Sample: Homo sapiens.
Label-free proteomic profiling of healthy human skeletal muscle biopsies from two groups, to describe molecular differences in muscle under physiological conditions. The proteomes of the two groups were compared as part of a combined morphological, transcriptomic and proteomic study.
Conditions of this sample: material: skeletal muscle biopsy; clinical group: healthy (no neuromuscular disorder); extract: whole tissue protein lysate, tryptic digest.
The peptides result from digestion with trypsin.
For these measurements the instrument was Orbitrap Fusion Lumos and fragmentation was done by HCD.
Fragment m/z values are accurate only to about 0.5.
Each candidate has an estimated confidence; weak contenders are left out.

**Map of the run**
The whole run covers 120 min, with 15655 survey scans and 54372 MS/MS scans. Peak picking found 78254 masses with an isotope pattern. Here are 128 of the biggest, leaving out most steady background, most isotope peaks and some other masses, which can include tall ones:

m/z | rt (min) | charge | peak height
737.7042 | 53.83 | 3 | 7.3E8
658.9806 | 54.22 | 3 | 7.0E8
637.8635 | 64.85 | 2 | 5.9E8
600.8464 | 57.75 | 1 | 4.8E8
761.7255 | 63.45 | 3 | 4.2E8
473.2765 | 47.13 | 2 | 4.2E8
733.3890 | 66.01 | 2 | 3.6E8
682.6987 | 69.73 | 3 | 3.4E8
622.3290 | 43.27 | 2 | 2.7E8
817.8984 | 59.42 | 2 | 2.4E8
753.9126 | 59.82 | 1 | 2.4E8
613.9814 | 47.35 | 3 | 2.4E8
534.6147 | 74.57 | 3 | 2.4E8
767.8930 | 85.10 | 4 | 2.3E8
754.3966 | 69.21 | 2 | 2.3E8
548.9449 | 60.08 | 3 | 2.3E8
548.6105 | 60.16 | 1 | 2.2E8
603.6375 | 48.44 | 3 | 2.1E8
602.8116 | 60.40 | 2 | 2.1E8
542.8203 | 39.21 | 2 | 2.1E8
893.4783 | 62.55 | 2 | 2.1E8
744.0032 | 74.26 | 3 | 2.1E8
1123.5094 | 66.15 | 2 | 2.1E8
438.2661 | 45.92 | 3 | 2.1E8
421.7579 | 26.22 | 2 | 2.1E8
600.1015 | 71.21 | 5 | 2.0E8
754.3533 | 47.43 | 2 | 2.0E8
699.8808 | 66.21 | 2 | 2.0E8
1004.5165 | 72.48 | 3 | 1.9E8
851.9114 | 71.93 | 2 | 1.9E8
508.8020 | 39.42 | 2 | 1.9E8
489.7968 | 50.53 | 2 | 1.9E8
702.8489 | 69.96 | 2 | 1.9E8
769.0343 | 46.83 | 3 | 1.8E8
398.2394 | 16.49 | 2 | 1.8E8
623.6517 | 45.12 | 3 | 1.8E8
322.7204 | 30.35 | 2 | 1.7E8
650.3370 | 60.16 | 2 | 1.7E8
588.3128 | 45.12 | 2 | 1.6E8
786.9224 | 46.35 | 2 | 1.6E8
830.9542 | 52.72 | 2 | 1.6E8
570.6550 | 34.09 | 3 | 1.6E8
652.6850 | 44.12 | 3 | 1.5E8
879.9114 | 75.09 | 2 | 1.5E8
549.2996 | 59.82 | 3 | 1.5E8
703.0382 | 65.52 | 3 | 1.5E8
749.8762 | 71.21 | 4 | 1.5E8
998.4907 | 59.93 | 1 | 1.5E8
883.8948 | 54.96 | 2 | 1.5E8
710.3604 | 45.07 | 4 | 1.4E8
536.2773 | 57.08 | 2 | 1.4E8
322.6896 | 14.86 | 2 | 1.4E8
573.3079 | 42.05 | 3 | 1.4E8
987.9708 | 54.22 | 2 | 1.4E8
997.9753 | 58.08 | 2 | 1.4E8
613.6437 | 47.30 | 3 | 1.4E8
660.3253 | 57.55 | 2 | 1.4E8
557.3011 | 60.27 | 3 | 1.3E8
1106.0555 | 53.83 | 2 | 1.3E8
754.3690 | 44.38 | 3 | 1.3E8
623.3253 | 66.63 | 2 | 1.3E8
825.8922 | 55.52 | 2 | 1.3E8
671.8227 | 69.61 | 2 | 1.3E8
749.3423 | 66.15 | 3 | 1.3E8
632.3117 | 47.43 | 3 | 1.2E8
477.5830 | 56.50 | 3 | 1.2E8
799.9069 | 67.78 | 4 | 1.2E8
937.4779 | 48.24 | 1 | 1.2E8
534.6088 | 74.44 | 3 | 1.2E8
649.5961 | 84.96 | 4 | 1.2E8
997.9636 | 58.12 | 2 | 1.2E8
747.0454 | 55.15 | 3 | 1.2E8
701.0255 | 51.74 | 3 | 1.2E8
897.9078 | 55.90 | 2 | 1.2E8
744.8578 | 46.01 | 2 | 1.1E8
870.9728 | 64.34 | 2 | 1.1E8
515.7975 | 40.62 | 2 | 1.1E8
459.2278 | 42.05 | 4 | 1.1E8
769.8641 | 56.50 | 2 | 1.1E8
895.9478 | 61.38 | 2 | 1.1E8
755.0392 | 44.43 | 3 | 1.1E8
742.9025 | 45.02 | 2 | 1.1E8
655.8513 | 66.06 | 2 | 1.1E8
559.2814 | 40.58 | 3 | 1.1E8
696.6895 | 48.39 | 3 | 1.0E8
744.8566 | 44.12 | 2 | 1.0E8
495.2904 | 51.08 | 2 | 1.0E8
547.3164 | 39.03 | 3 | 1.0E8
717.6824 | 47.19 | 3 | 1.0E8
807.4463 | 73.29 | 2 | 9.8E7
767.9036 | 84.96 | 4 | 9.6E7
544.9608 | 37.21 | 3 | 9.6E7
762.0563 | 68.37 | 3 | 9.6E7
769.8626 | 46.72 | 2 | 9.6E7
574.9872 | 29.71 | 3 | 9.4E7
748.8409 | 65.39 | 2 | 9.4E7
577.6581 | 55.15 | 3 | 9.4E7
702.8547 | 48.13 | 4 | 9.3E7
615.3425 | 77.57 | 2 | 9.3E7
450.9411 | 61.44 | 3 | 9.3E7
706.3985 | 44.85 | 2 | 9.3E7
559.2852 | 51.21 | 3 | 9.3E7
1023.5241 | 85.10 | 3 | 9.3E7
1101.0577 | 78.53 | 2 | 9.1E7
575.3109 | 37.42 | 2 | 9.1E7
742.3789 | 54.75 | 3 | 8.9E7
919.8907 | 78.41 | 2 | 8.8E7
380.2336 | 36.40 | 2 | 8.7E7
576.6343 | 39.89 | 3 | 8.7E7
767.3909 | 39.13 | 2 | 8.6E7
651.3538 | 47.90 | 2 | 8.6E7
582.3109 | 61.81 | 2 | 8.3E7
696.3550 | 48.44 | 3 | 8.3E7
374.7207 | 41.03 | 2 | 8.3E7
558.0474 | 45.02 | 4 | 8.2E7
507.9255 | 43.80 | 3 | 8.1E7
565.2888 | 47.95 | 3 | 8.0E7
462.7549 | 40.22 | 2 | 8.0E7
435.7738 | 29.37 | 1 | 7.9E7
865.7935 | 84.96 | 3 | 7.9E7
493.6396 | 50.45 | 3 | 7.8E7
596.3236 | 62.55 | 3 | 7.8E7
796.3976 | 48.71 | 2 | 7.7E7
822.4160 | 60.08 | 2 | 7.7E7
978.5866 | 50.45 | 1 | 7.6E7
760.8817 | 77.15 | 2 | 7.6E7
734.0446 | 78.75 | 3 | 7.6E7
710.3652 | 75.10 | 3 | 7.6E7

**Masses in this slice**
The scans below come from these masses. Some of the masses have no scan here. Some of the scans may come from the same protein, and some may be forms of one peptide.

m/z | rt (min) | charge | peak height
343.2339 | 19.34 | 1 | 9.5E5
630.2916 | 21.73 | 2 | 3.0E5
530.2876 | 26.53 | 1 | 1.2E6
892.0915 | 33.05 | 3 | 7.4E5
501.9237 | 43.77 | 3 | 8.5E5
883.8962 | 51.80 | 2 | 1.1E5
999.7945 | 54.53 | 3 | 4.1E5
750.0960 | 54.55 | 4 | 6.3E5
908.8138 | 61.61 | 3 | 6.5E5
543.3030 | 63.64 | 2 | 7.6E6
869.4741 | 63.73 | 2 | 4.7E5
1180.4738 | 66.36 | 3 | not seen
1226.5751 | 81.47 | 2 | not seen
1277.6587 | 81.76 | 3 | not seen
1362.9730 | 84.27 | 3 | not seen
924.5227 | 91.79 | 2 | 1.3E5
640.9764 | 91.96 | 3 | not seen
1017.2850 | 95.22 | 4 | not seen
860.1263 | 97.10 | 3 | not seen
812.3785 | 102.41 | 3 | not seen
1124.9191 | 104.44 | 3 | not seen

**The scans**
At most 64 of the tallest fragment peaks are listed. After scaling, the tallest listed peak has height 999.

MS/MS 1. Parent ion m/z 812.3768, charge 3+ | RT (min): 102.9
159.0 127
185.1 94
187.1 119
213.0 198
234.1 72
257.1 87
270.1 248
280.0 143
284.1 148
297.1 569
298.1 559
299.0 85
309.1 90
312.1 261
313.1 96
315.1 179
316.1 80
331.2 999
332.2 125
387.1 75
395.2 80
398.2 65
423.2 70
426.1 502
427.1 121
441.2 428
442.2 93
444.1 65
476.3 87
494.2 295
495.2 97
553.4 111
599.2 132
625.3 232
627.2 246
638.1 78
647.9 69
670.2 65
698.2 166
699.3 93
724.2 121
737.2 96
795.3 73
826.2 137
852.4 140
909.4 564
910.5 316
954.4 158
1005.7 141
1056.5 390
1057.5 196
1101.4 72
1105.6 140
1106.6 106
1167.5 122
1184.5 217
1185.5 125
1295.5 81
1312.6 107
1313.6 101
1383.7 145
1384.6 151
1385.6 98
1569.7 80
Candidate: (pyro)-QWQPDVEWAQQFGGAVMYPSK
Reliability: very high, 99%
What each peak is:
159.0 127 imm(W)
185.1 94 ?
187.1 119 ?
213.0 198 ?
234.1 72 y2+
257.1 87 ?
270.1 248 a2+
280.0 143 b2-H2O+
284.1 148 ?
297.1 569 ?
298.1 559 ?
299.0 85 ?
309.1 90 ?
312.1 261 ?
313.1 96 ?
315.1 179 ?
316.1 80 ?
331.2 999 y3+
332.2 125 ?
387.1 75 ?
395.2 80 ?
398.2 65 ?
423.2 70 ?
426.1 502 b3+
427.1 121 b3+ isotope
441.2 428 ?
442.2 93 ?
444.1 65 ?
476.3 87 ?
494.2 295 y4+
495.2 97 y4+ isotope
553.4 111 ?
599.2 132 ?
625.3 232 y5+
627.2 246 ?
638.1 78 b5+
647.9 69 y12-H2O++
670.2 65 ?
698.2 166 ?
699.3 93 ?
724.2 121 y6+
737.2 96 b6+
795.3 73 y7+
826.2 137 ?
852.4 140 y8+
909.4 564 y9+
910.5 316 y9+ isotope
954.4 158 ?
1005.7 141 y18++
1056.5 390 y10+
1057.5 196 y10+ isotope
1101.4 72 b19++
1105.6 140 ?
1106.6 106 ?
1167.5 122 y11-NH3+
1184.5 217 y11+
1185.5 125 y11+ isotope
1295.5 81 y12-NH3+
1312.6 107 y12+
1313.6 101 y12+ isotope
1383.7 145 y13+
1384.6 151 y13+ isotope
1385.6 98 ?
1569.7 80 y14+

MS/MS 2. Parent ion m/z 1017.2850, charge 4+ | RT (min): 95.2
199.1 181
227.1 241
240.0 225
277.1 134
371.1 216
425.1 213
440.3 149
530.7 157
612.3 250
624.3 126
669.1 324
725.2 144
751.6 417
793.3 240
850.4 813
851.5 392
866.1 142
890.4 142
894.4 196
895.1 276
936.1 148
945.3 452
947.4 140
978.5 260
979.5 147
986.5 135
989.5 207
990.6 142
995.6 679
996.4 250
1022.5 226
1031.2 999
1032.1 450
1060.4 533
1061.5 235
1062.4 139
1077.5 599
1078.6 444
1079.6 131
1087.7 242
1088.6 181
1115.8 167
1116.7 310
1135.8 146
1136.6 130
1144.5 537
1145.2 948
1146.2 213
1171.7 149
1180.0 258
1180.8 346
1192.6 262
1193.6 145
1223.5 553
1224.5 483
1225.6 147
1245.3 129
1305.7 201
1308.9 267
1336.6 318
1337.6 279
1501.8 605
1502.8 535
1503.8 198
Candidate: LLYEC(cam)NPVAYIIEQAGGLATTGTQPVLDVKPEAIHQR selected as M+1
Reliability: high, 85%
What each peak is:
199.1 181 a2+
227.1 241 b2+
240.0 225 ?
277.1 134 y4++
371.1 216 ?
425.1 213 ?
440.3 149 y3+
530.7 157 ?
612.3 250 ?
624.3 126 y5+
669.1 324 ?
725.2 144 ?
751.6 417 y13++
793.3 240 b6+
850.4 813 y7+
851.5 392 y7+ isotope
866.1 142 y15++
890.4 142 b7+
894.4 196 y16++
895.1 276 ?
936.1 148 ?
945.3 452 ?
947.4 140 ?
978.5 260 y8+
979.5 147 y8+ isotope
986.5 135 y18-H2O++
989.5 207 b8+
990.6 142 b8+ isotope
995.6 679 y18++
996.4 250 ?
1022.5 226 ?
1031.2 999 y19++
1032.1 450 ?
1060.4 533 b9+
1061.5 235 b9+ isotope
1062.4 139 ?
1077.5 599 y9+
1078.6 444 y9+ isotope
1079.6 131 ?
1087.7 242 y20++
1088.6 181 ?
1115.8 167 ?
1116.7 310 ?
1135.8 146 y22-H2O++
1136.6 130 ?
1144.5 537 y22++
1145.2 948 ?
1146.2 213 ?
1171.7 149 ?
1180.0 258 y23++
1180.8 346 ?
1192.6 262 y10+
1193.6 145 y10+ isotope
1223.5 553 b10+
1224.5 483 b10+ isotope
1225.6 147 ?
1245.3 129 ?
1305.7 201 y11+
1308.9 267 y25++
1336.6 318 b11+
1337.6 279 b11+ isotope
1501.8 605 y13+
1502.8 535 y13+ isotope
1503.8 198 ?

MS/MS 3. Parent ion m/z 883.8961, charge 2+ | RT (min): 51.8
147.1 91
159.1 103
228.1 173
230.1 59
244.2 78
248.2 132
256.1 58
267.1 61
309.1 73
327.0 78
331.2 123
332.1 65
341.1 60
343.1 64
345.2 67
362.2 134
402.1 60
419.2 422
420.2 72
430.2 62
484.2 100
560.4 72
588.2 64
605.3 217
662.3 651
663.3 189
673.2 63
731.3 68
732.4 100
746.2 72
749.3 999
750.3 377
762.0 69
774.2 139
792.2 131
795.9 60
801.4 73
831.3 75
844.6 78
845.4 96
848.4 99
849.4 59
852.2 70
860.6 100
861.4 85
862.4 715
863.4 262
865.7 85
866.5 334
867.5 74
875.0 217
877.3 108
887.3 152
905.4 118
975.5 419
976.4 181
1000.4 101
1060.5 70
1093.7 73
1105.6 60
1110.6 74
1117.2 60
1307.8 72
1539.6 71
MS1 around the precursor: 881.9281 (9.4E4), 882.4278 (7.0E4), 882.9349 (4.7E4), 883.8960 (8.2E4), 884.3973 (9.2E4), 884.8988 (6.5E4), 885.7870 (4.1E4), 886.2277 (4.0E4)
Candidate: DAVQNC(cam)C(cam)GISKTEER
Reliability: low, 50%
Alternatives: PYVC(cam)GEC(cam)GHAFSARR (very low, 10%)
What each peak is under the best match:
147.1 91 ?
159.1 103 a2+
228.1 173 ?
230.1 59 ?
244.2 78 ?
248.2 132 ?
256.1 58 ?
267.1 61 ?
309.1 73 ?
327.0 78 ?
331.2 123 ?
332.1 65 ?
341.1 60 ?
343.1 64 ?
345.2 67 ?
362.2 134 ?
402.1 60 ?
419.2 422 ?
420.2 72 ?
430.2 62 ?
484.2 100 ?
560.4 72 ?
588.2 64 ?
605.3 217 ?
662.3 651 y5+
663.3 189 y5+ isotope
673.2 63 ?
731.3 68 y6-H2O+
732.4 100 ?
746.2 72 ?
749.3 999 y6+
750.3 377 y6+ isotope
762.0 69 ?
774.2 139 ?
792.2 131 ?
795.9 60 ?
801.4 73 ?
831.3 75 b7-NH3+
844.6 78 y7-H2O+
845.4 96 y7-NH3+
848.4 99 b7+
849.4 59 b7+ isotope
852.2 70 ?
860.6 100 ?
861.4 85 ?
862.4 715 y7+
863.4 262 y7+ isotope
865.7 85 ?
866.5 334 ?
867.5 74 ?
875.0 217 precursor-H2O++
877.3 108 a8+
887.3 152 b8-H2O+
905.4 118 b8+
975.5 419 ?
976.4 181 ?
1000.4 101 b9-H2O+
1060.5 70 ?
1093.7 73 ?
1105.6 60 b10+
1110.6 74 ?
1117.2 60 ?
1307.8 72 ?
1539.6 71 ?

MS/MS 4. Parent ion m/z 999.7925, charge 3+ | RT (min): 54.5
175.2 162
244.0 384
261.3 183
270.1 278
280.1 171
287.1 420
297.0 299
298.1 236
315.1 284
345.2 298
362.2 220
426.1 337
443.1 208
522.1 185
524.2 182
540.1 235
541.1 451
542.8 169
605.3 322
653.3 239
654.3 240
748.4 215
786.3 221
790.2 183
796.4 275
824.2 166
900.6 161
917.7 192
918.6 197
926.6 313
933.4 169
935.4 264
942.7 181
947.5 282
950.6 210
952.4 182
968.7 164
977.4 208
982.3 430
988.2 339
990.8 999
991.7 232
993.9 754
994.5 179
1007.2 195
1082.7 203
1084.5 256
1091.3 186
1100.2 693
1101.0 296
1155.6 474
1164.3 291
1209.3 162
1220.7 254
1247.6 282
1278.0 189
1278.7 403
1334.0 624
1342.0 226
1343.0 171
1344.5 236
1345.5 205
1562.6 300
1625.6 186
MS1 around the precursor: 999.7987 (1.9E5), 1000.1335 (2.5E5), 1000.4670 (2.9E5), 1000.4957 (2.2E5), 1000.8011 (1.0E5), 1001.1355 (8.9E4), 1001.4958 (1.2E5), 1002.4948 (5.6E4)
Candidate: QWQDLQGEIEAHTDVYHNLDENSQK
Reliability: very high, 99%
What each peak is:
175.2 162 ?
244.0 384 ?
261.3 183 ?
270.1 278 ?
280.1 171 ?
287.1 420 a2+
297.0 299 ?
298.1 236 ?
315.1 284 b2+
345.2 298 y3-NH3+
362.2 220 y3+
426.1 337 b3-NH3+
443.1 208 b3+
522.1 185 ?
524.2 182 ?
540.1 235 b4-H2O+
541.1 451 ?
542.8 169 y9++
605.3 322 y5+
653.3 239 b5-H2O+
654.3 240 b5-NH3+
748.4 215 ?
786.3 221 ?
790.2 183 ?
796.4 275 ?
824.2 166 ?
900.6 161 ?
917.7 192 ?
918.6 197 ?
926.6 313 ?
933.4 169 ?
935.4 264 ?
942.7 181 ?
947.5 282 y8+
950.6 210 y16++
952.4 182 ?
968.7 164 ?
977.4 208 ?
982.3 430 ?
988.2 339 ?
990.8 999 ?
991.7 232 ?
993.9 754 precursor-H2O+++
994.5 179 ?
1007.2 195 y17++
1082.7 203 ?
1084.5 256 y9+
1091.3 186 ?
1100.2 693 y19++
1101.0 296 ?
1155.6 474 ?
1164.3 291 y20++
1209.3 162 ?
1220.7 254 y21++
1247.6 282 y10+
1278.0 189 y22++
1278.7 403 ?
1334.0 624 ?
1342.0 226 y23++
1343.0 171 ?
1344.5 236 ?
1345.5 205 ?
1562.6 300 y13+
1625.6 186 ?

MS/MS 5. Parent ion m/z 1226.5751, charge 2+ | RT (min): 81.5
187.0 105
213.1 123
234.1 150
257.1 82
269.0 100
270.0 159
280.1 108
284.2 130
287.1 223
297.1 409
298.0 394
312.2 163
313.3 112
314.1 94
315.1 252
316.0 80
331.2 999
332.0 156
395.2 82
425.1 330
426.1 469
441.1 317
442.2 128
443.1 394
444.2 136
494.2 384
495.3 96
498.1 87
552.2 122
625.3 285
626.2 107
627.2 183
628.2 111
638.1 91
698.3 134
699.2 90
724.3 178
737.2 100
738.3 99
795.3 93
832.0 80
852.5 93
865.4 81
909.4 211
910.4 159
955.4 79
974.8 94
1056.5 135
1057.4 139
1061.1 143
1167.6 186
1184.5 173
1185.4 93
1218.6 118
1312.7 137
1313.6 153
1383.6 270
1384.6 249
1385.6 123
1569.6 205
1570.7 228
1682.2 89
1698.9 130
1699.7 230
Relative to scan 1, this peptide measures about 17.03 Da heavier. The peaks in common include scan 1's y7+, y8+, y9+, y10+, y11+, y12+, y13+ and y14+. Moved by the same mass: that scan's b3+ to 443.1.
Candidate: QWQPDVEWAQQFGGAVMYPSK
Reliability: very high, 99%
What each peak is:
187.0 105 ?
213.1 123 ?
234.1 150 y2+
257.1 82 ?
269.0 100 ?
270.0 159 ?
280.1 108 ?
284.2 130 ?
287.1 223 a2+
297.1 409 b2-H2O+
298.0 394 ?
312.2 163 ?
313.3 112 ?
314.1 94 ?
315.1 252 b2+
316.0 80 ?
331.2 999 y3+
332.0 156 ?
395.2 82 ?
425.1 330 b3-H2O+
426.1 469 b3-NH3+
441.1 317 ?
442.2 128 ?
443.1 394 b3+
444.2 136 b3+ isotope
494.2 384 y4+
495.3 96 y4+ isotope
498.1 87 ?
552.2 122 ?
625.3 285 y5+
626.2 107 y5+ isotope
627.2 183 a5+
628.2 111 ?
638.1 91 ?
698.3 134 ?
699.2 90 ?
724.3 178 y6+
737.2 100 b6-NH3+
738.3 99 ?
795.3 93 y7+
832.0 80 ?
852.5 93 y8+
865.4 81 b7-H2O+
909.4 211 y9+
910.4 159 ?
955.4 79 ?
974.8 94 ?
1056.5 135 y10+
1057.4 139 ?
1061.1 143 ?
1167.6 186 ?
1184.5 173 y11+
1185.4 93 y11+ isotope
1218.6 118 ?
1312.7 137 y12+
1313.6 153 ?
1383.6 270 y13+
1384.6 249 y13+ isotope
1385.6 123 ?
1569.6 205 y14+
1570.7 228 y14+ isotope
1682.2 89 ?
1698.9 130 y15+
1699.7 230 ?

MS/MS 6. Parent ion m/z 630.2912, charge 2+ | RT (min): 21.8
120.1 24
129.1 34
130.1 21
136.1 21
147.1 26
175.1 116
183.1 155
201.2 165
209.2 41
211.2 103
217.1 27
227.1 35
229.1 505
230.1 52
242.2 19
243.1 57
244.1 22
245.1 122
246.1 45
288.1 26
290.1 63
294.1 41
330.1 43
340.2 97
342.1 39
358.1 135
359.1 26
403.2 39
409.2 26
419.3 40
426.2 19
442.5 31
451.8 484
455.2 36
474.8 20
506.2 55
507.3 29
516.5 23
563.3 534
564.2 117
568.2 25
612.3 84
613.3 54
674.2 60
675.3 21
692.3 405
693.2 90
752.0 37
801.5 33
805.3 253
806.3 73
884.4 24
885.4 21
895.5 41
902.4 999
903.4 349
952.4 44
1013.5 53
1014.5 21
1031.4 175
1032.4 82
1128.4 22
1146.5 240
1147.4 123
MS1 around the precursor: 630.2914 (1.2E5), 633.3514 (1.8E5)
Candidate: IDEPLEGSEDR
Reliability: very high, 99%
What each peak is:
120.1 24 ?
129.1 34 ?
130.1 21 ?
136.1 21 ?
147.1 26 ?
175.1 116 y1+
183.1 155 ?
201.2 165 a2+
209.2 41 ?
211.2 103 b2-H2O+
217.1 27 ?
227.1 35 ?
229.1 505 b2+
230.1 52 ?
242.2 19 ?
243.1 57 ?
244.1 22 ?
245.1 122 ?
246.1 45 ?
288.1 26 ?
290.1 63 y2+
294.1 41 ?
330.1 43 a3+
340.2 97 b3-H2O+
342.1 39 ?
358.1 135 b3+
359.1 26 b3+ isotope
403.2 39 y7++
409.2 26 ?
419.3 40 y3+
426.2 19 ?
442.5 31 ?
451.8 484 y8++
455.2 36 b4+
474.8 20 ?
506.2 55 y4+
507.3 29 ?
516.5 23 ?
563.3 534 y5+
564.2 117 y5+ isotope
568.2 25 b5+
612.3 84 ?
613.3 54 ?
674.2 60 y6-H2O+
675.3 21 y6-H2O+ isotope
692.3 405 y6+
693.2 90 y6+ isotope
752.0 37 ?
801.5 33 ?
805.3 253 y7+
806.3 73 y7+ isotope
884.4 24 y8-H2O+
885.4 21 ?
895.5 41 ?
902.4 999 y8+
903.4 349 y8+ isotope
952.4 44 b9-H2O+
1013.5 53 y9-H2O+
1014.5 21 ?
1031.4 175 y9+
1032.4 82 y9+ isotope
1128.4 22 y10-H2O+
1146.5 240 y10+
1147.4 123 y10+ isotope

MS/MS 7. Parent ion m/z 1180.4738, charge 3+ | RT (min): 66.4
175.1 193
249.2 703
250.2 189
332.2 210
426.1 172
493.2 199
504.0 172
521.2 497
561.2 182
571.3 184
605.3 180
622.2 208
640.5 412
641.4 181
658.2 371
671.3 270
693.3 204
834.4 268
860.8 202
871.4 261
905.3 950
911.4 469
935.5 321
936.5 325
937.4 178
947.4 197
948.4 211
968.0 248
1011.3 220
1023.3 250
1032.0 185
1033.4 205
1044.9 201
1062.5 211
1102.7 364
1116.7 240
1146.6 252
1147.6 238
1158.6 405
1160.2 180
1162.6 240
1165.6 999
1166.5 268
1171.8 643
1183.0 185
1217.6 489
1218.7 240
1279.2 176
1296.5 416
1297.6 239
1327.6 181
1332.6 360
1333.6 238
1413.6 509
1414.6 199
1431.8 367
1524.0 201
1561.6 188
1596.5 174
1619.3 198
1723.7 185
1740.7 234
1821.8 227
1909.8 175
Candidate: LYSEDYDDNYDYLESGNWMNDYDSTSHAR selected as M+1
Reliability: moderate, 65%
Alternatives: LYSEDYDDN(deam)YDYLESGNWMNDYDSTSHAR (very low, 20%)
What each peak is under the best match:
175.1 193 y1+
249.2 703 a2+
250.2 189 ?
332.2 210 ?
426.1 172 ?
493.2 199 b4+
504.0 172 ?
521.2 497 ?
561.2 182 ?
571.3 184 y5+
605.3 180 ?
622.2 208 ?
640.5 412 ?
641.4 181 ?
658.2 371 y6+
671.3 270 ?
693.3 204 ?
834.4 268 ?
860.8 202 ?
871.4 261 ?
905.3 950 ?
911.4 469 ?
935.5 321 y16++
936.5 325 y8+
937.4 178 y8+ isotope
947.4 197 ?
948.4 211 ?
968.0 248 ?
1011.3 220 ?
1023.3 250 ?
1032.0 185 ?
1033.4 205 y9-H2O+
1044.9 201 ?
1062.5 211 ?
1102.7 364 ?
1116.7 240 ?
1146.6 252 ?
1147.6 238 ?
1158.6 405 ?
1160.2 180 ?
1162.6 240 ?
1165.6 999 y10+
1166.5 268 y10+ isotope
1171.8 643 ?
1183.0 185 ?
1217.6 489 ?
1218.7 240 ?
1279.2 176 ?
1296.5 416 y11+
1297.6 239 y11+ isotope
1327.6 181 ?
1332.6 360 ?
1333.6 238 ?
1413.6 509 ?
1414.6 199 ?
1431.8 367 ?
1524.0 201 y25++
1561.6 188 ?
1596.5 174 y13+
1619.3 198 ?
1723.7 185 y15-NH3+
1740.7 234 y15+
1821.8 227 ?
1909.8 175 ?

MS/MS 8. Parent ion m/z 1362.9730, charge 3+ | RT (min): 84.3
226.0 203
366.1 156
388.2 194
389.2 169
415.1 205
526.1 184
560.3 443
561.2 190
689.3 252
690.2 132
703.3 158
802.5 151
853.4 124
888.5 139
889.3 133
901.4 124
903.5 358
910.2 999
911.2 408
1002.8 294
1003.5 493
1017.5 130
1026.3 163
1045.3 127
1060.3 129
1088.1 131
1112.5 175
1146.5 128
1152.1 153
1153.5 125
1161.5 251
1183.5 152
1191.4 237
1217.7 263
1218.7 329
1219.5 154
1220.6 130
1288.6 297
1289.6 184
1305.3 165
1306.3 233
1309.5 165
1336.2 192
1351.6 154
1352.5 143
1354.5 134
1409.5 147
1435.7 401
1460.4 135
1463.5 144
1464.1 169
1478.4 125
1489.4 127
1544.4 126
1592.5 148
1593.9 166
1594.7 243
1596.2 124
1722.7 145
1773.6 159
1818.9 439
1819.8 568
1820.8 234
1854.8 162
Candidate: QAIDDDC(cam)NQTGQMTAGFLDWPQGTFASQVTLEGDKLK selected as M+1
Reliability: moderate, 70%
Alternatives: QAIDDDC(cam)NQTGQMTAGFLDWPQ(deam)GTFASQVTLEGDKLK (very low, 15%)
What each peak is under the best match:
226.0 203 ?
366.1 156 ?
388.2 194 y3+
389.2 169 ?
415.1 205 ?
526.1 184 b5-NH3+
560.3 443 y5+
561.2 190 y5+ isotope
689.3 252 y6+
690.2 132 y6+ isotope
703.3 158 ?
802.5 151 y7+
853.4 124 ?
888.5 139 ?
889.3 133 ?
901.4 124 ?
903.5 358 y8+
910.2 999 y17++
911.2 408 ?
1002.8 294 ?
1003.5 493 y18++
1017.5 130 ?
1026.3 163 ?
1045.3 127 ?
1060.3 129 b9+
1088.1 131 ?
1112.5 175 ?
1146.5 128 ?
1152.1 153 ?
1153.5 125 ?
1161.5 251 b10+
1183.5 152 b21++
1191.4 237 ?
1217.7 263 y11+
1218.7 329 b11+ or y22++
1219.5 154 ?
1220.6 130 ?
1288.6 297 y12+
1289.6 184 y12+ isotope
1305.3 165 y24++
1306.3 233 ?
1309.5 165 ?
1336.2 192 ?
1351.6 154 ?
1352.5 143 ?
1354.5 134 ?
1409.5 147 ?
1435.7 401 y13+
1460.4 135 b13-NH3+
1463.5 144 y27++
1464.1 169 ?
1478.4 125 b27++
1489.4 127 ?
1544.4 126 ?
1592.5 148 b29++
1593.9 166 y15+
1594.7 243 ?
1596.2 124 ?
1722.7 145 ?
1773.6 159 ?
1818.9 439 y17+
1819.8 568 y17+ isotope
1820.8 234 ?
1854.8 162 ?

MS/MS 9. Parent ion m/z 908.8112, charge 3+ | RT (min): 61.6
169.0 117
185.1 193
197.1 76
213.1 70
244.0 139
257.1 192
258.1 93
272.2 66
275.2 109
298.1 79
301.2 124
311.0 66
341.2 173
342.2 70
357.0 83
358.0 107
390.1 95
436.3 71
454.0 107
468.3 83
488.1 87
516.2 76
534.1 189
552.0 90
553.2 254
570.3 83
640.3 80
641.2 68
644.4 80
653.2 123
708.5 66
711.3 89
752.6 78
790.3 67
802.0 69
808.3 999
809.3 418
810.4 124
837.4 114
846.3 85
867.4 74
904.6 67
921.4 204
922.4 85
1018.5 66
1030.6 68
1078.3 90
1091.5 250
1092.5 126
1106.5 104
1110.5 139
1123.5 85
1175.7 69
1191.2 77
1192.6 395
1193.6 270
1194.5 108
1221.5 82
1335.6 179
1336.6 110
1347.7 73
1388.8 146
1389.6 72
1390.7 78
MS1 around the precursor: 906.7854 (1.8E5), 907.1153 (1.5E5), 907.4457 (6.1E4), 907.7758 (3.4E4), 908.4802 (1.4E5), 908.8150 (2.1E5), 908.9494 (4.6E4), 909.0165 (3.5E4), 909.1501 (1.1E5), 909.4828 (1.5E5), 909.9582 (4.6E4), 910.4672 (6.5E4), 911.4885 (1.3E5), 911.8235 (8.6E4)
Candidate: LVQQTILC(cam)HQNPVTGLLPASYDQK selected as M+1
Reliability: moderate, 75%
Alternatives: LVQQTILC(cam)HQN(deam)PVTGLLPASYDQK (very low, 10%)
What each peak is under the best match:
169.0 117 ?
185.1 193 a2+
197.1 76 ?
213.1 70 b2+
244.0 139 ?
257.1 192 y2-H2O+
258.1 93 ?
272.2 66 ?
275.2 109 y2+
298.1 79 ?
301.2 124 ?
311.0 66 ?
341.2 173 b3+
342.2 70 ?
357.0 83 ?
358.0 107 ?
390.1 95 y3+
436.3 71 ?
454.0 107 ?
468.3 83 ?
488.1 87 ?
516.2 76 ?
534.1 189 ?
552.0 90 ?
553.2 254 y4+
570.3 83 b5+
640.3 80 y5+
641.2 68 ?
644.4 80 ?
653.2 123 ?
708.5 66 ?
711.3 89 y6+
752.6 78 y20+++
790.3 67 y7-H2O+
802.0 69 ?
808.3 999 y7+
809.3 418 y7+ isotope
810.4 124 ?
837.4 114 ?
846.3 85 ?
867.4 74 ?
904.6 67 ?
921.4 204 y8+
922.4 85 y8+ isotope
1018.5 66 ?
1030.6 68 ?
1078.3 90 ?
1091.5 250 y10+
1092.5 126 y10+ isotope
1106.5 104 ?
1110.5 139 ?
1123.5 85 ?
1175.7 69 ?
1191.2 77 ?
1192.6 395 y11+
1193.6 270 y11+ isotope
1194.5 108 ?
1221.5 82 b10+
1335.6 179 b11+
1336.6 110 b11+ isotope
1347.7 73 ?
1388.8 146 y13+
1389.6 72 y13+ isotope
1390.7 78 ?

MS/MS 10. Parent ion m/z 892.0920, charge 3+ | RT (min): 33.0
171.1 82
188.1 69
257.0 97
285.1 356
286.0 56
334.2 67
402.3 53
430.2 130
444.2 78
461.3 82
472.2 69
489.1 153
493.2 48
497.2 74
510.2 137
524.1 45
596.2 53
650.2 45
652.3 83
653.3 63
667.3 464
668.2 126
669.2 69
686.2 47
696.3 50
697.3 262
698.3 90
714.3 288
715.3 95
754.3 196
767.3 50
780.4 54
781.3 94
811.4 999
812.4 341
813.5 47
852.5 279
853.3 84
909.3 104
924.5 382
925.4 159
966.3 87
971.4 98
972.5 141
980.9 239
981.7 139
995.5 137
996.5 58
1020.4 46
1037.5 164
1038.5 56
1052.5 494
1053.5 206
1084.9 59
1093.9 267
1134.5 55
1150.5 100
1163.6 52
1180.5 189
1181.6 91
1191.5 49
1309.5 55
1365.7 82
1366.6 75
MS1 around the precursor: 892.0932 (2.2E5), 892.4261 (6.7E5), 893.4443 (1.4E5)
Candidate: GFP(ox)GNPGAP(ox)GSP(ox)GPAGQQGAIGSP(ox)GPAGPR
Reliability: moderate, 70%
What each peak is:
171.1 82 ?
188.1 69 ?
257.0 97 ?
285.1 356 ?
286.0 56 ?
334.2 67 y7++
402.3 53 ?
430.2 130 ?
444.2 78 ?
461.3 82 a5+
472.2 69 b5-NH3+
489.1 153 b5+
493.2 48 ?
497.2 74 y5+
510.2 137 ?
524.1 45 ?
596.2 53 ?
650.2 45 y7-NH3+
652.3 83 ?
653.3 63 ?
667.3 464 y7+
668.2 126 y7+ isotope
669.2 69 ?
686.2 47 ?
696.3 50 b8-H2O+
697.3 262 b8-NH3+
698.3 90 b8-NH3+ isotope
714.3 288 b8+
715.3 95 b8+ isotope
754.3 196 y8+
767.3 50 y17++
780.4 54 ?
781.3 94 ?
811.4 999 y9+
812.4 341 y9+ isotope
813.5 47 ?
852.5 279 y19++
853.3 84 ?
909.3 104 ?
924.5 382 y10+
925.4 159 y10+ isotope
966.3 87 ?
971.4 98 b11+
972.5 141 ?
980.9 239 y22++
981.7 139 ?
995.5 137 y11+
996.5 58 y11+ isotope
1020.4 46 ?
1037.5 164 ?
1038.5 56 ?
1052.5 494 y12+
1053.5 206 y12+ isotope
1084.9 59 ?
1093.9 267 y25++
1134.5 55 ?
1150.5 100 y26++
1163.6 52 y13-NH3+
1180.5 189 y13+
1181.6 91 y13+ isotope
1191.5 49 ?
1309.5 55 b15+
1365.7 82 y15+
1366.6 75 ?

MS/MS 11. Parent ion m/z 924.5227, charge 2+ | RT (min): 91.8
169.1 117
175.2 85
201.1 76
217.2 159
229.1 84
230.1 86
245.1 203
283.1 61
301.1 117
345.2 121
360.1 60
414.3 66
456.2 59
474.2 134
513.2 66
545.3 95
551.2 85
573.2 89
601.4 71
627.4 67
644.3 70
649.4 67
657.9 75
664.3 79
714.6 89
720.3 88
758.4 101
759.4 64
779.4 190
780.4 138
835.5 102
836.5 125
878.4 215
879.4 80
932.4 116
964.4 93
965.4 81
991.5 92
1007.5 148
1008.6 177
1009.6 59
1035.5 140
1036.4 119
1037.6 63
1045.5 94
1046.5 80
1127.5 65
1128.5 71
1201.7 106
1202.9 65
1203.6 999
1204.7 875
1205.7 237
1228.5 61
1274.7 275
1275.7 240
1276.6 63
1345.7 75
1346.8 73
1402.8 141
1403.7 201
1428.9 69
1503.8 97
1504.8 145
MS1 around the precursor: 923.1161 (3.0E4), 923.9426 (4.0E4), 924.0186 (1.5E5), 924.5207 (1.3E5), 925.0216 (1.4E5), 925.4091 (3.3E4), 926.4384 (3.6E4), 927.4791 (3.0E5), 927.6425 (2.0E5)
Candidate: LMVTGAAPVSATVLTFLR selected as M+1
Reliability: very low, 25%
What each peak is:
169.1 117 ?
175.2 85 y1+
201.1 76 ?
217.2 159 a2+
229.1 84 ?
230.1 86 ?
245.1 203 b2+
283.1 61 ?
301.1 117 ?
345.2 121 ?
360.1 60 ?
414.3 66 ?
456.2 59 ?
474.2 134 a5+
513.2 66 ?
545.3 95 a6+
551.2 85 ?
573.2 89 b6+
601.4 71 ?
627.4 67 b7-NH3+
644.3 70 b7+
649.4 67 y5+
657.9 75 ?
664.3 79 y13-H2O++
714.6 89 ?
720.3 88 ?
758.4 101 ?
759.4 64 ?
779.4 190 ?
780.4 138 ?
835.5 102 ?
836.5 125 ?
878.4 215 ?
879.4 80 ?
932.4 116 ?
964.4 93 ?
965.4 81 ?
991.5 92 ?
1007.5 148 y9+
1008.6 177 ?
1009.6 59 ?
1035.5 140 ?
1036.4 119 ?
1037.6 63 ?
1045.5 94 ?
1046.5 80 ?
1127.5 65 ?
1128.5 71 ?
1201.7 106 ?
1202.9 65 ?
1203.6 999 y11+
1204.7 875 y11+ isotope
1205.7 237 ?
1228.5 61 ?
1274.7 275 y12+
1275.7 240 y12+ isotope
1276.6 63 ?
1345.7 75 y13+
1346.8 73 y13+ isotope
1402.8 141 y14+
1403.7 201 ?
1428.9 69 ?
1503.8 97 y15+
1504.8 145 ?

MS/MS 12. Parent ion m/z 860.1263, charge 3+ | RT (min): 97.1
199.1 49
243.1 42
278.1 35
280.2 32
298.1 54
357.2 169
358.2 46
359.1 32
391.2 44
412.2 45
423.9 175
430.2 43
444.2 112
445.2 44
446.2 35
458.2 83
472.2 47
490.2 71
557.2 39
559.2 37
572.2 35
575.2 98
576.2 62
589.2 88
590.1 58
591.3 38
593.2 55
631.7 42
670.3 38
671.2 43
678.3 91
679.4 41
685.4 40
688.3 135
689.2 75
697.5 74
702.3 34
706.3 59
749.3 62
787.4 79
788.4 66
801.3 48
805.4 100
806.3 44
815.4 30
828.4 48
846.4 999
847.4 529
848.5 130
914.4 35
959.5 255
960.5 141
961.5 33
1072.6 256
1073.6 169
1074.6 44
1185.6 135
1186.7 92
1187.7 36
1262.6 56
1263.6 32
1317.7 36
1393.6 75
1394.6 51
Candidate: ESVNYLVSQQNMLLIPASFSPLK
Reliability: very high, 99%
What each peak is:
199.1 49 b2-H2O+
243.1 42 y2-NH3+
278.1 35 ?
280.2 32 ?
298.1 54 b3-H2O+
357.2 169 y3+
358.2 46 y3+ isotope
359.1 32 ?
391.2 44 ?
412.2 45 b4-H2O+
423.9 175 y8++
430.2 43 b4+
444.2 112 y4+
445.2 44 y4+ isotope
446.2 35 ?
458.2 83 ?
472.2 47 ?
490.2 71 ?
557.2 39 ?
559.2 37 ?
572.2 35 ?
575.2 98 b5-H2O+
576.2 62 ?
589.2 88 ?
590.1 58 ?
591.3 38 ?
593.2 55 b5+
631.7 42 b11++
670.3 38 ?
671.2 43 ?
678.3 91 y6+ or a6+
679.4 41 ?
685.4 40 ?
688.3 135 b6-H2O+ or b12-H2O++
689.2 75 ?
697.5 74 b12++
702.3 34 ?
706.3 59 b6+
749.3 62 y7+
787.4 79 b7-H2O+
788.4 66 ?
801.3 48 b14-H2O++
805.4 100 b7+
806.3 44 b7+ isotope
815.4 30 ?
828.4 48 y8-H2O+
846.4 999 y8+
847.4 529 y8+ isotope
848.5 130 ?
914.4 35 ?
959.5 255 y9+
960.5 141 y9+ isotope
961.5 33 ?
1072.6 256 y10+
1073.6 169 y10+ isotope
1074.6 44 ?
1185.6 135 y11+
1186.7 92 y11+ isotope
1187.7 36 ?
1262.6 56 b11+
1263.6 32 b11+ isotope
1317.7 36 ?
1393.6 75 b12+
1394.6 51 b12+ isotope

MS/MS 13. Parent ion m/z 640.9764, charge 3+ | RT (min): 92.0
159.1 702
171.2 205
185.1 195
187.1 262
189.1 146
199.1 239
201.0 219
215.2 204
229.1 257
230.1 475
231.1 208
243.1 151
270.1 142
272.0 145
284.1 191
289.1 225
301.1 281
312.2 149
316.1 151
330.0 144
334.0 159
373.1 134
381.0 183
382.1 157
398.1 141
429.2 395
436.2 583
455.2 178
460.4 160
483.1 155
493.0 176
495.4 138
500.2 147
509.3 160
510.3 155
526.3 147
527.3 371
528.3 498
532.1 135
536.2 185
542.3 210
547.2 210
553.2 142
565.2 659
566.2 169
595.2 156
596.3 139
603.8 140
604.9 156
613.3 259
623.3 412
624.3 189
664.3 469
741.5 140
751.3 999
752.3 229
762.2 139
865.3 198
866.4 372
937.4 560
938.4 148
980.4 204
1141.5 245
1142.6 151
Candidate: TSYSELVGFWSVEFGGR
Reliability: very high, 99%
What each peak is:
159.1 702 imm(W)
171.2 205 ?
185.1 195 ?
187.1 262 ?
189.1 146 b2+
199.1 239 ?
201.0 219 ?
215.2 204 ?
229.1 257 ?
230.1 475 ?
231.1 208 ?
243.1 151 ?
270.1 142 ?
272.0 145 ?
284.1 191 ?
289.1 225 y3+
301.1 281 ?
312.2 149 ?
316.1 151 ?
330.0 144 ?
334.0 159 ?
373.1 134 ?
381.0 183 ?
382.1 157 ?
398.1 141 ?
429.2 395 ?
436.2 583 y4+
455.2 178 ?
460.4 160 ?
483.1 155 ?
493.0 176 b9++
495.4 138 ?
500.2 147 ?
509.3 160 ?
510.3 155 ?
526.3 147 ?
527.3 371 ?
528.3 498 ?
532.1 135 ?
536.2 185 ?
542.3 210 ?
547.2 210 y5-H2O+
553.2 142 ?
565.2 659 y5+
566.2 169 y5+ isotope
595.2 156 ?
596.3 139 ?
603.8 140 ?
604.9 156 ?
613.3 259 ?
623.3 412 ?
624.3 189 ?
664.3 469 y6+
741.5 140 ?
751.3 999 y7+
752.3 229 y7+ isotope
762.2 139 ?
865.3 198 ?
866.4 372 ?
937.4 560 y8+
938.4 148 y8+ isotope
980.4 204 ?
1141.5 245 y10+
1142.6 151 y10+ isotope

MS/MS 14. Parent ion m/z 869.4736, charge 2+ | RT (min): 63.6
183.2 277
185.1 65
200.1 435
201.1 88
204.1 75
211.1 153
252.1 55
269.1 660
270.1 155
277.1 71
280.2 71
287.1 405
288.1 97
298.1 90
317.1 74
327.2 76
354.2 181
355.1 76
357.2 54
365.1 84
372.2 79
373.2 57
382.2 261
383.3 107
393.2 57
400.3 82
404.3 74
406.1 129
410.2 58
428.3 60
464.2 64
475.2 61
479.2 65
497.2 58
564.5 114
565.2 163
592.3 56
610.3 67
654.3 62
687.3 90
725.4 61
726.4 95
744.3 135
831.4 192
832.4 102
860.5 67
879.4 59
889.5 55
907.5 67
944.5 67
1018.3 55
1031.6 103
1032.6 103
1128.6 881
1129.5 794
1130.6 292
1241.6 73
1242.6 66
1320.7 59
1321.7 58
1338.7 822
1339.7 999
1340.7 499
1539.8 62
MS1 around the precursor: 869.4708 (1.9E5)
Candidate: AQSLPLPSLSGPDASLGK
Reliability: very high, 99%
What each peak is:
183.2 277 b2-NH3+
185.1 65 ?
200.1 435 b2+
201.1 88 ?
204.1 75 y2+
211.1 153 ?
252.1 55 ?
269.1 660 b3-H2O+
270.1 155 ?
277.1 71 ?
280.2 71 ?
287.1 405 b3+
288.1 97 ?
298.1 90 ?
317.1 74 y3+
327.2 76 ?
354.2 181 ?
355.1 76 ?
357.2 54 ?
365.1 84 ?
372.2 79 a4+
373.2 57 ?
382.2 261 b4-H2O+
383.3 107 ?
393.2 57 ?
400.3 82 b4+
404.3 74 y4+
406.1 129 ?
410.2 58 ?
428.3 60 ?
464.2 64 ?
475.2 61 y5+
479.2 65 b5-H2O+
497.2 58 b5+
564.5 114 ?
565.2 163 y12++
592.3 56 b6-H2O+
610.3 67 b6+
654.3 62 ?
687.3 90 y7+
725.4 61 ?
726.4 95 y8-H2O+ or y15++
744.3 135 y8+
831.4 192 y9+
832.4 102 y9+ isotope
860.5 67 precursor-H2O++
879.4 59 ?
889.5 55 b9-H2O+
907.5 67 b9+
944.5 67 y10+
1018.3 55 ?
1031.6 103 y11+
1032.6 103 ?
1128.6 881 y12+
1129.5 794 y12+ isotope
1130.6 292 ?
1241.6 73 y13+
1242.6 66 y13+ isotope
1320.7 59 y14-H2O+
1321.7 58 ?
1338.7 822 y14+
1339.7 999 ?
1340.7 499 ?
1539.8 62 ?

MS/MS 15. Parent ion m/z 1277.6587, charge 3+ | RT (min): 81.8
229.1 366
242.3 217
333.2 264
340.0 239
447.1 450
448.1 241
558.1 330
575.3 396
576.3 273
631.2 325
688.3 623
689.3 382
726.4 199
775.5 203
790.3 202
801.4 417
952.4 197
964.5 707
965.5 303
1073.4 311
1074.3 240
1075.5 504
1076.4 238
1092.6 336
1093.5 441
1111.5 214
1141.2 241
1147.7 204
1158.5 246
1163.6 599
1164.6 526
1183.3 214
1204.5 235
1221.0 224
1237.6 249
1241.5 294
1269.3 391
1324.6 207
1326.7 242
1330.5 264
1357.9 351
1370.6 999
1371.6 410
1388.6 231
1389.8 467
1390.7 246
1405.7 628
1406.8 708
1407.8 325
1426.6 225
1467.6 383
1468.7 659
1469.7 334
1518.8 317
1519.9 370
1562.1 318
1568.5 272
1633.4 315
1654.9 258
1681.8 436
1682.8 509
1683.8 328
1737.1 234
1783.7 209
Candidate: IDEPLEGSEDRIITITGTQDQIQNAQYLLQNSVK selected as M+1
Reliability: moderate, 75%
Alternatives: IDEPLEGSEDRIITITGTQDQIQNAQ(deam)YLLQNSVK (very low, 10%)
What each peak is under the best match:
229.1 366 b2+
242.3 217 ?
333.2 264 y3+
340.0 239 b3-H2O+
447.1 450 y4+
448.1 241 ?
558.1 330 ?
575.3 396 y5+
576.3 273 ?
631.2 325 ?
688.3 623 y6+
689.3 382 ?
726.4 199 a7+
775.5 203 ?
790.3 202 ?
801.4 417 y7+
952.4 197 b9-H2O+
964.5 707 y8+
965.5 303 y8+ isotope
1073.4 311 ?
1074.3 240 ?
1075.5 504 y19++
1076.4 238 ?
1092.6 336 y9+
1093.5 441 ?
1111.5 214 ?
1141.2 241 ?
1147.7 204 b21-H2O++
1158.5 246 y31+++
1163.6 599 y10+
1164.6 526 y10+ isotope
1183.3 214 ?
1204.5 235 b22-NH3++ or b22-H2O++
1221.0 224 ?
1237.6 249 ?
1241.5 294 b11+
1269.3 391 ?
1324.6 207 ?
1326.7 242 ?
1330.5 264 ?
1357.9 351 ?
1370.6 999 ?
1371.6 410 ?
1388.6 231 y12-NH3+
1389.8 467 ?
1390.7 246 ?
1405.7 628 y12+
1406.8 708 ?
1407.8 325 ?
1426.6 225 ?
1467.6 383 b13+
1468.7 659 ?
1469.7 334 ?
1518.8 317 y13+
1519.9 370 y13+ isotope
1562.1 318 ?
1568.5 272 ?
1633.4 315 ?
1654.9 258 ?
1681.8 436 b15+
1682.8 509 b15+ isotope
1683.8 328 ?
1737.1 234 y31++
1783.7 209 ?

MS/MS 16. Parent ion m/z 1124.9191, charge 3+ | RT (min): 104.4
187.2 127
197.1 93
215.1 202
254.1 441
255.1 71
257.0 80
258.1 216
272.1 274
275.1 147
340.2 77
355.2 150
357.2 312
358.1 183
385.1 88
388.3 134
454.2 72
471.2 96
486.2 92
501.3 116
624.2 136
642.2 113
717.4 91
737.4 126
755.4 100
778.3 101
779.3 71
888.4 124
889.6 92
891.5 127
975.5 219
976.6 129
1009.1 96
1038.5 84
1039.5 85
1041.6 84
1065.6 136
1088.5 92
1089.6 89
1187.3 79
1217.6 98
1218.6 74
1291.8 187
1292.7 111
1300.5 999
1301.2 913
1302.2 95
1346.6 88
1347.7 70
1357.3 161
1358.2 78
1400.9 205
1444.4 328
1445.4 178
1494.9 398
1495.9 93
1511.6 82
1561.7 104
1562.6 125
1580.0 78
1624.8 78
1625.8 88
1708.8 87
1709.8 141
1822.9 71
Candidate: LTGLTSSIPEMILGHLFSQ(deam)EELSGNSELIQK
Reliability: low, 60%
Alternatives: LTGLTSSIPEMILGHLFSQEELSGN(deam)SELIQK (very low, 30%)
What each peak is under the best match:
187.2 127 a2+
197.1 93 b2-H2O+
215.1 202 b2+
254.1 441 b3-H2O+
255.1 71 ?
257.0 80 y2-H2O+
258.1 216 y2-NH3+
272.1 274 b3+
275.1 147 y2+
340.2 77 ?
355.2 150 ?
357.2 312 a4+
358.1 183 ?
385.1 88 b4+
388.3 134 y3+
454.2 72 ?
471.2 96 ?
486.2 92 b5+
501.3 116 y4+
624.2 136 ?
642.2 113 b7-H2O+
717.4 91 y6+
737.4 126 ?
755.4 100 b8-H2O+
778.3 101 ?
779.3 71 ?
888.4 124 y8+
889.6 92 ?
891.5 127 ?
975.5 219 y9+
976.6 129 y9+ isotope
1009.1 96 y18++
1038.5 84 ?
1039.5 85 ?
1041.6 84 ?
1065.6 136 y19++
1088.5 92 y10+
1089.6 89 ?
1187.3 79 y21++
1217.6 98 y11+
1218.6 74 y11+ isotope
1291.8 187 y23-H2O++
1292.7 111 ?
1300.5 999 y23++
1301.2 913 ?
1302.2 95 ?
1346.6 88 y12+
1347.7 70 y12+ isotope
1357.3 161 y24++
1358.2 78 ?
1400.9 205 y25++
1444.4 328 y26++
1445.4 178 ?
1494.9 398 y27++
1495.9 93 ?
1511.6 82 ?
1561.7 104 ?
1562.6 125 y14+
1580.0 78 y29++
1624.8 78 ?
1625.8 88 ?
1708.8 87 ?
1709.8 141 y15+
1822.9 71 y16+

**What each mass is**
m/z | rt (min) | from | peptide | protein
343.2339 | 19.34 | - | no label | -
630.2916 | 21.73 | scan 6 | IDEPLEGSEDR | HNRNPK
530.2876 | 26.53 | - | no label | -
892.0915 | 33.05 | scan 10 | GFP(ox)GNPGAP(ox)GSP(ox)GPAGQQGAIGSP(ox)GPAGPR (uncertain) | COL3A1, if the peptide is right
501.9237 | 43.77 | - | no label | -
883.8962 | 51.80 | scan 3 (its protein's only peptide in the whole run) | DAVQNC(cam)C(cam)GISKTEER (uncertain) | CILP, if the peptide is right (rests on one peptide)
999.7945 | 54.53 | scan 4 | QWQDLQGEIEAHTDVYHNLDENSQK | DMD
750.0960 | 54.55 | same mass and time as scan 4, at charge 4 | QWQDLQGEIEAHTDVYHNLDENSQK | DMD
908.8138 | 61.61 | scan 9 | LVQQTILC(cam)HQNPVTGLLPASYDQK selected as M+1 (uncertain) | PHKA1
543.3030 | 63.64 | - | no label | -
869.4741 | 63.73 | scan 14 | AQSLPLPSLSGPDASLGK | SPTB
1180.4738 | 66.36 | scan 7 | LYSEDYDDNYDYLESGNWMNDYDSTSHAR selected as M+1 (uncertain) | PHKA1
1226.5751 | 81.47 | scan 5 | QWQPDVEWAQQFGGAVMYPSK | NDUFS2
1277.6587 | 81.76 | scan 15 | IDEPLEGSEDRIITITGTQDQIQNAQYLLQNSVK selected as M+1 (uncertain) | HNRNPK, if the peptide is right
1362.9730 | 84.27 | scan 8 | QAIDDDC(cam)NQTGQMTAGFLDWPQGTFASQVTLEGDKLK selected as M+1 (modification uncertain) | ETFB
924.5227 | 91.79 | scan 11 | LMVTGAAPVSATVLTFLR selected as M+1 (only a guess) | ACSL1, if the peptide is right
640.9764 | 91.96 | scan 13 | TSYSELVGFWSVEFGGR | NIPSNAP3B
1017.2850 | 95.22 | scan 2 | LLYEC(cam)NPVAYIIEQAGGLATTGTQPVLDVKPEAIHQR selected as M+1 | FBP2
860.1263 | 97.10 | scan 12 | ESVNYLVSQQNMLLIPASFSPLK | NIPSNAP3B
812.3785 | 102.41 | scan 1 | (pyro)-QWQPDVEWAQQFGGAVMYPSK | NDUFS2
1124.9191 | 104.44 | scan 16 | LTGLTSSIPEMILGHLFSQ(deam)EELSGNSELIQK (site uncertain) | NDRG2

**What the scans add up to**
- Scans 7 and 9: 2 peptides of Phosphorylase b kinase regulatory subunit alpha, skeletal muscle isoform (PHKA1, P46020). These scans cover residues 17-40 and 627-655 of its 1223 residues.
- Scans 12 and 13: 2 peptides of Protein NipSnap homolog 3B (NIPSNAP3B, Q9BS92). These scans cover residues 64-80 and 225-247 of its 247 residues.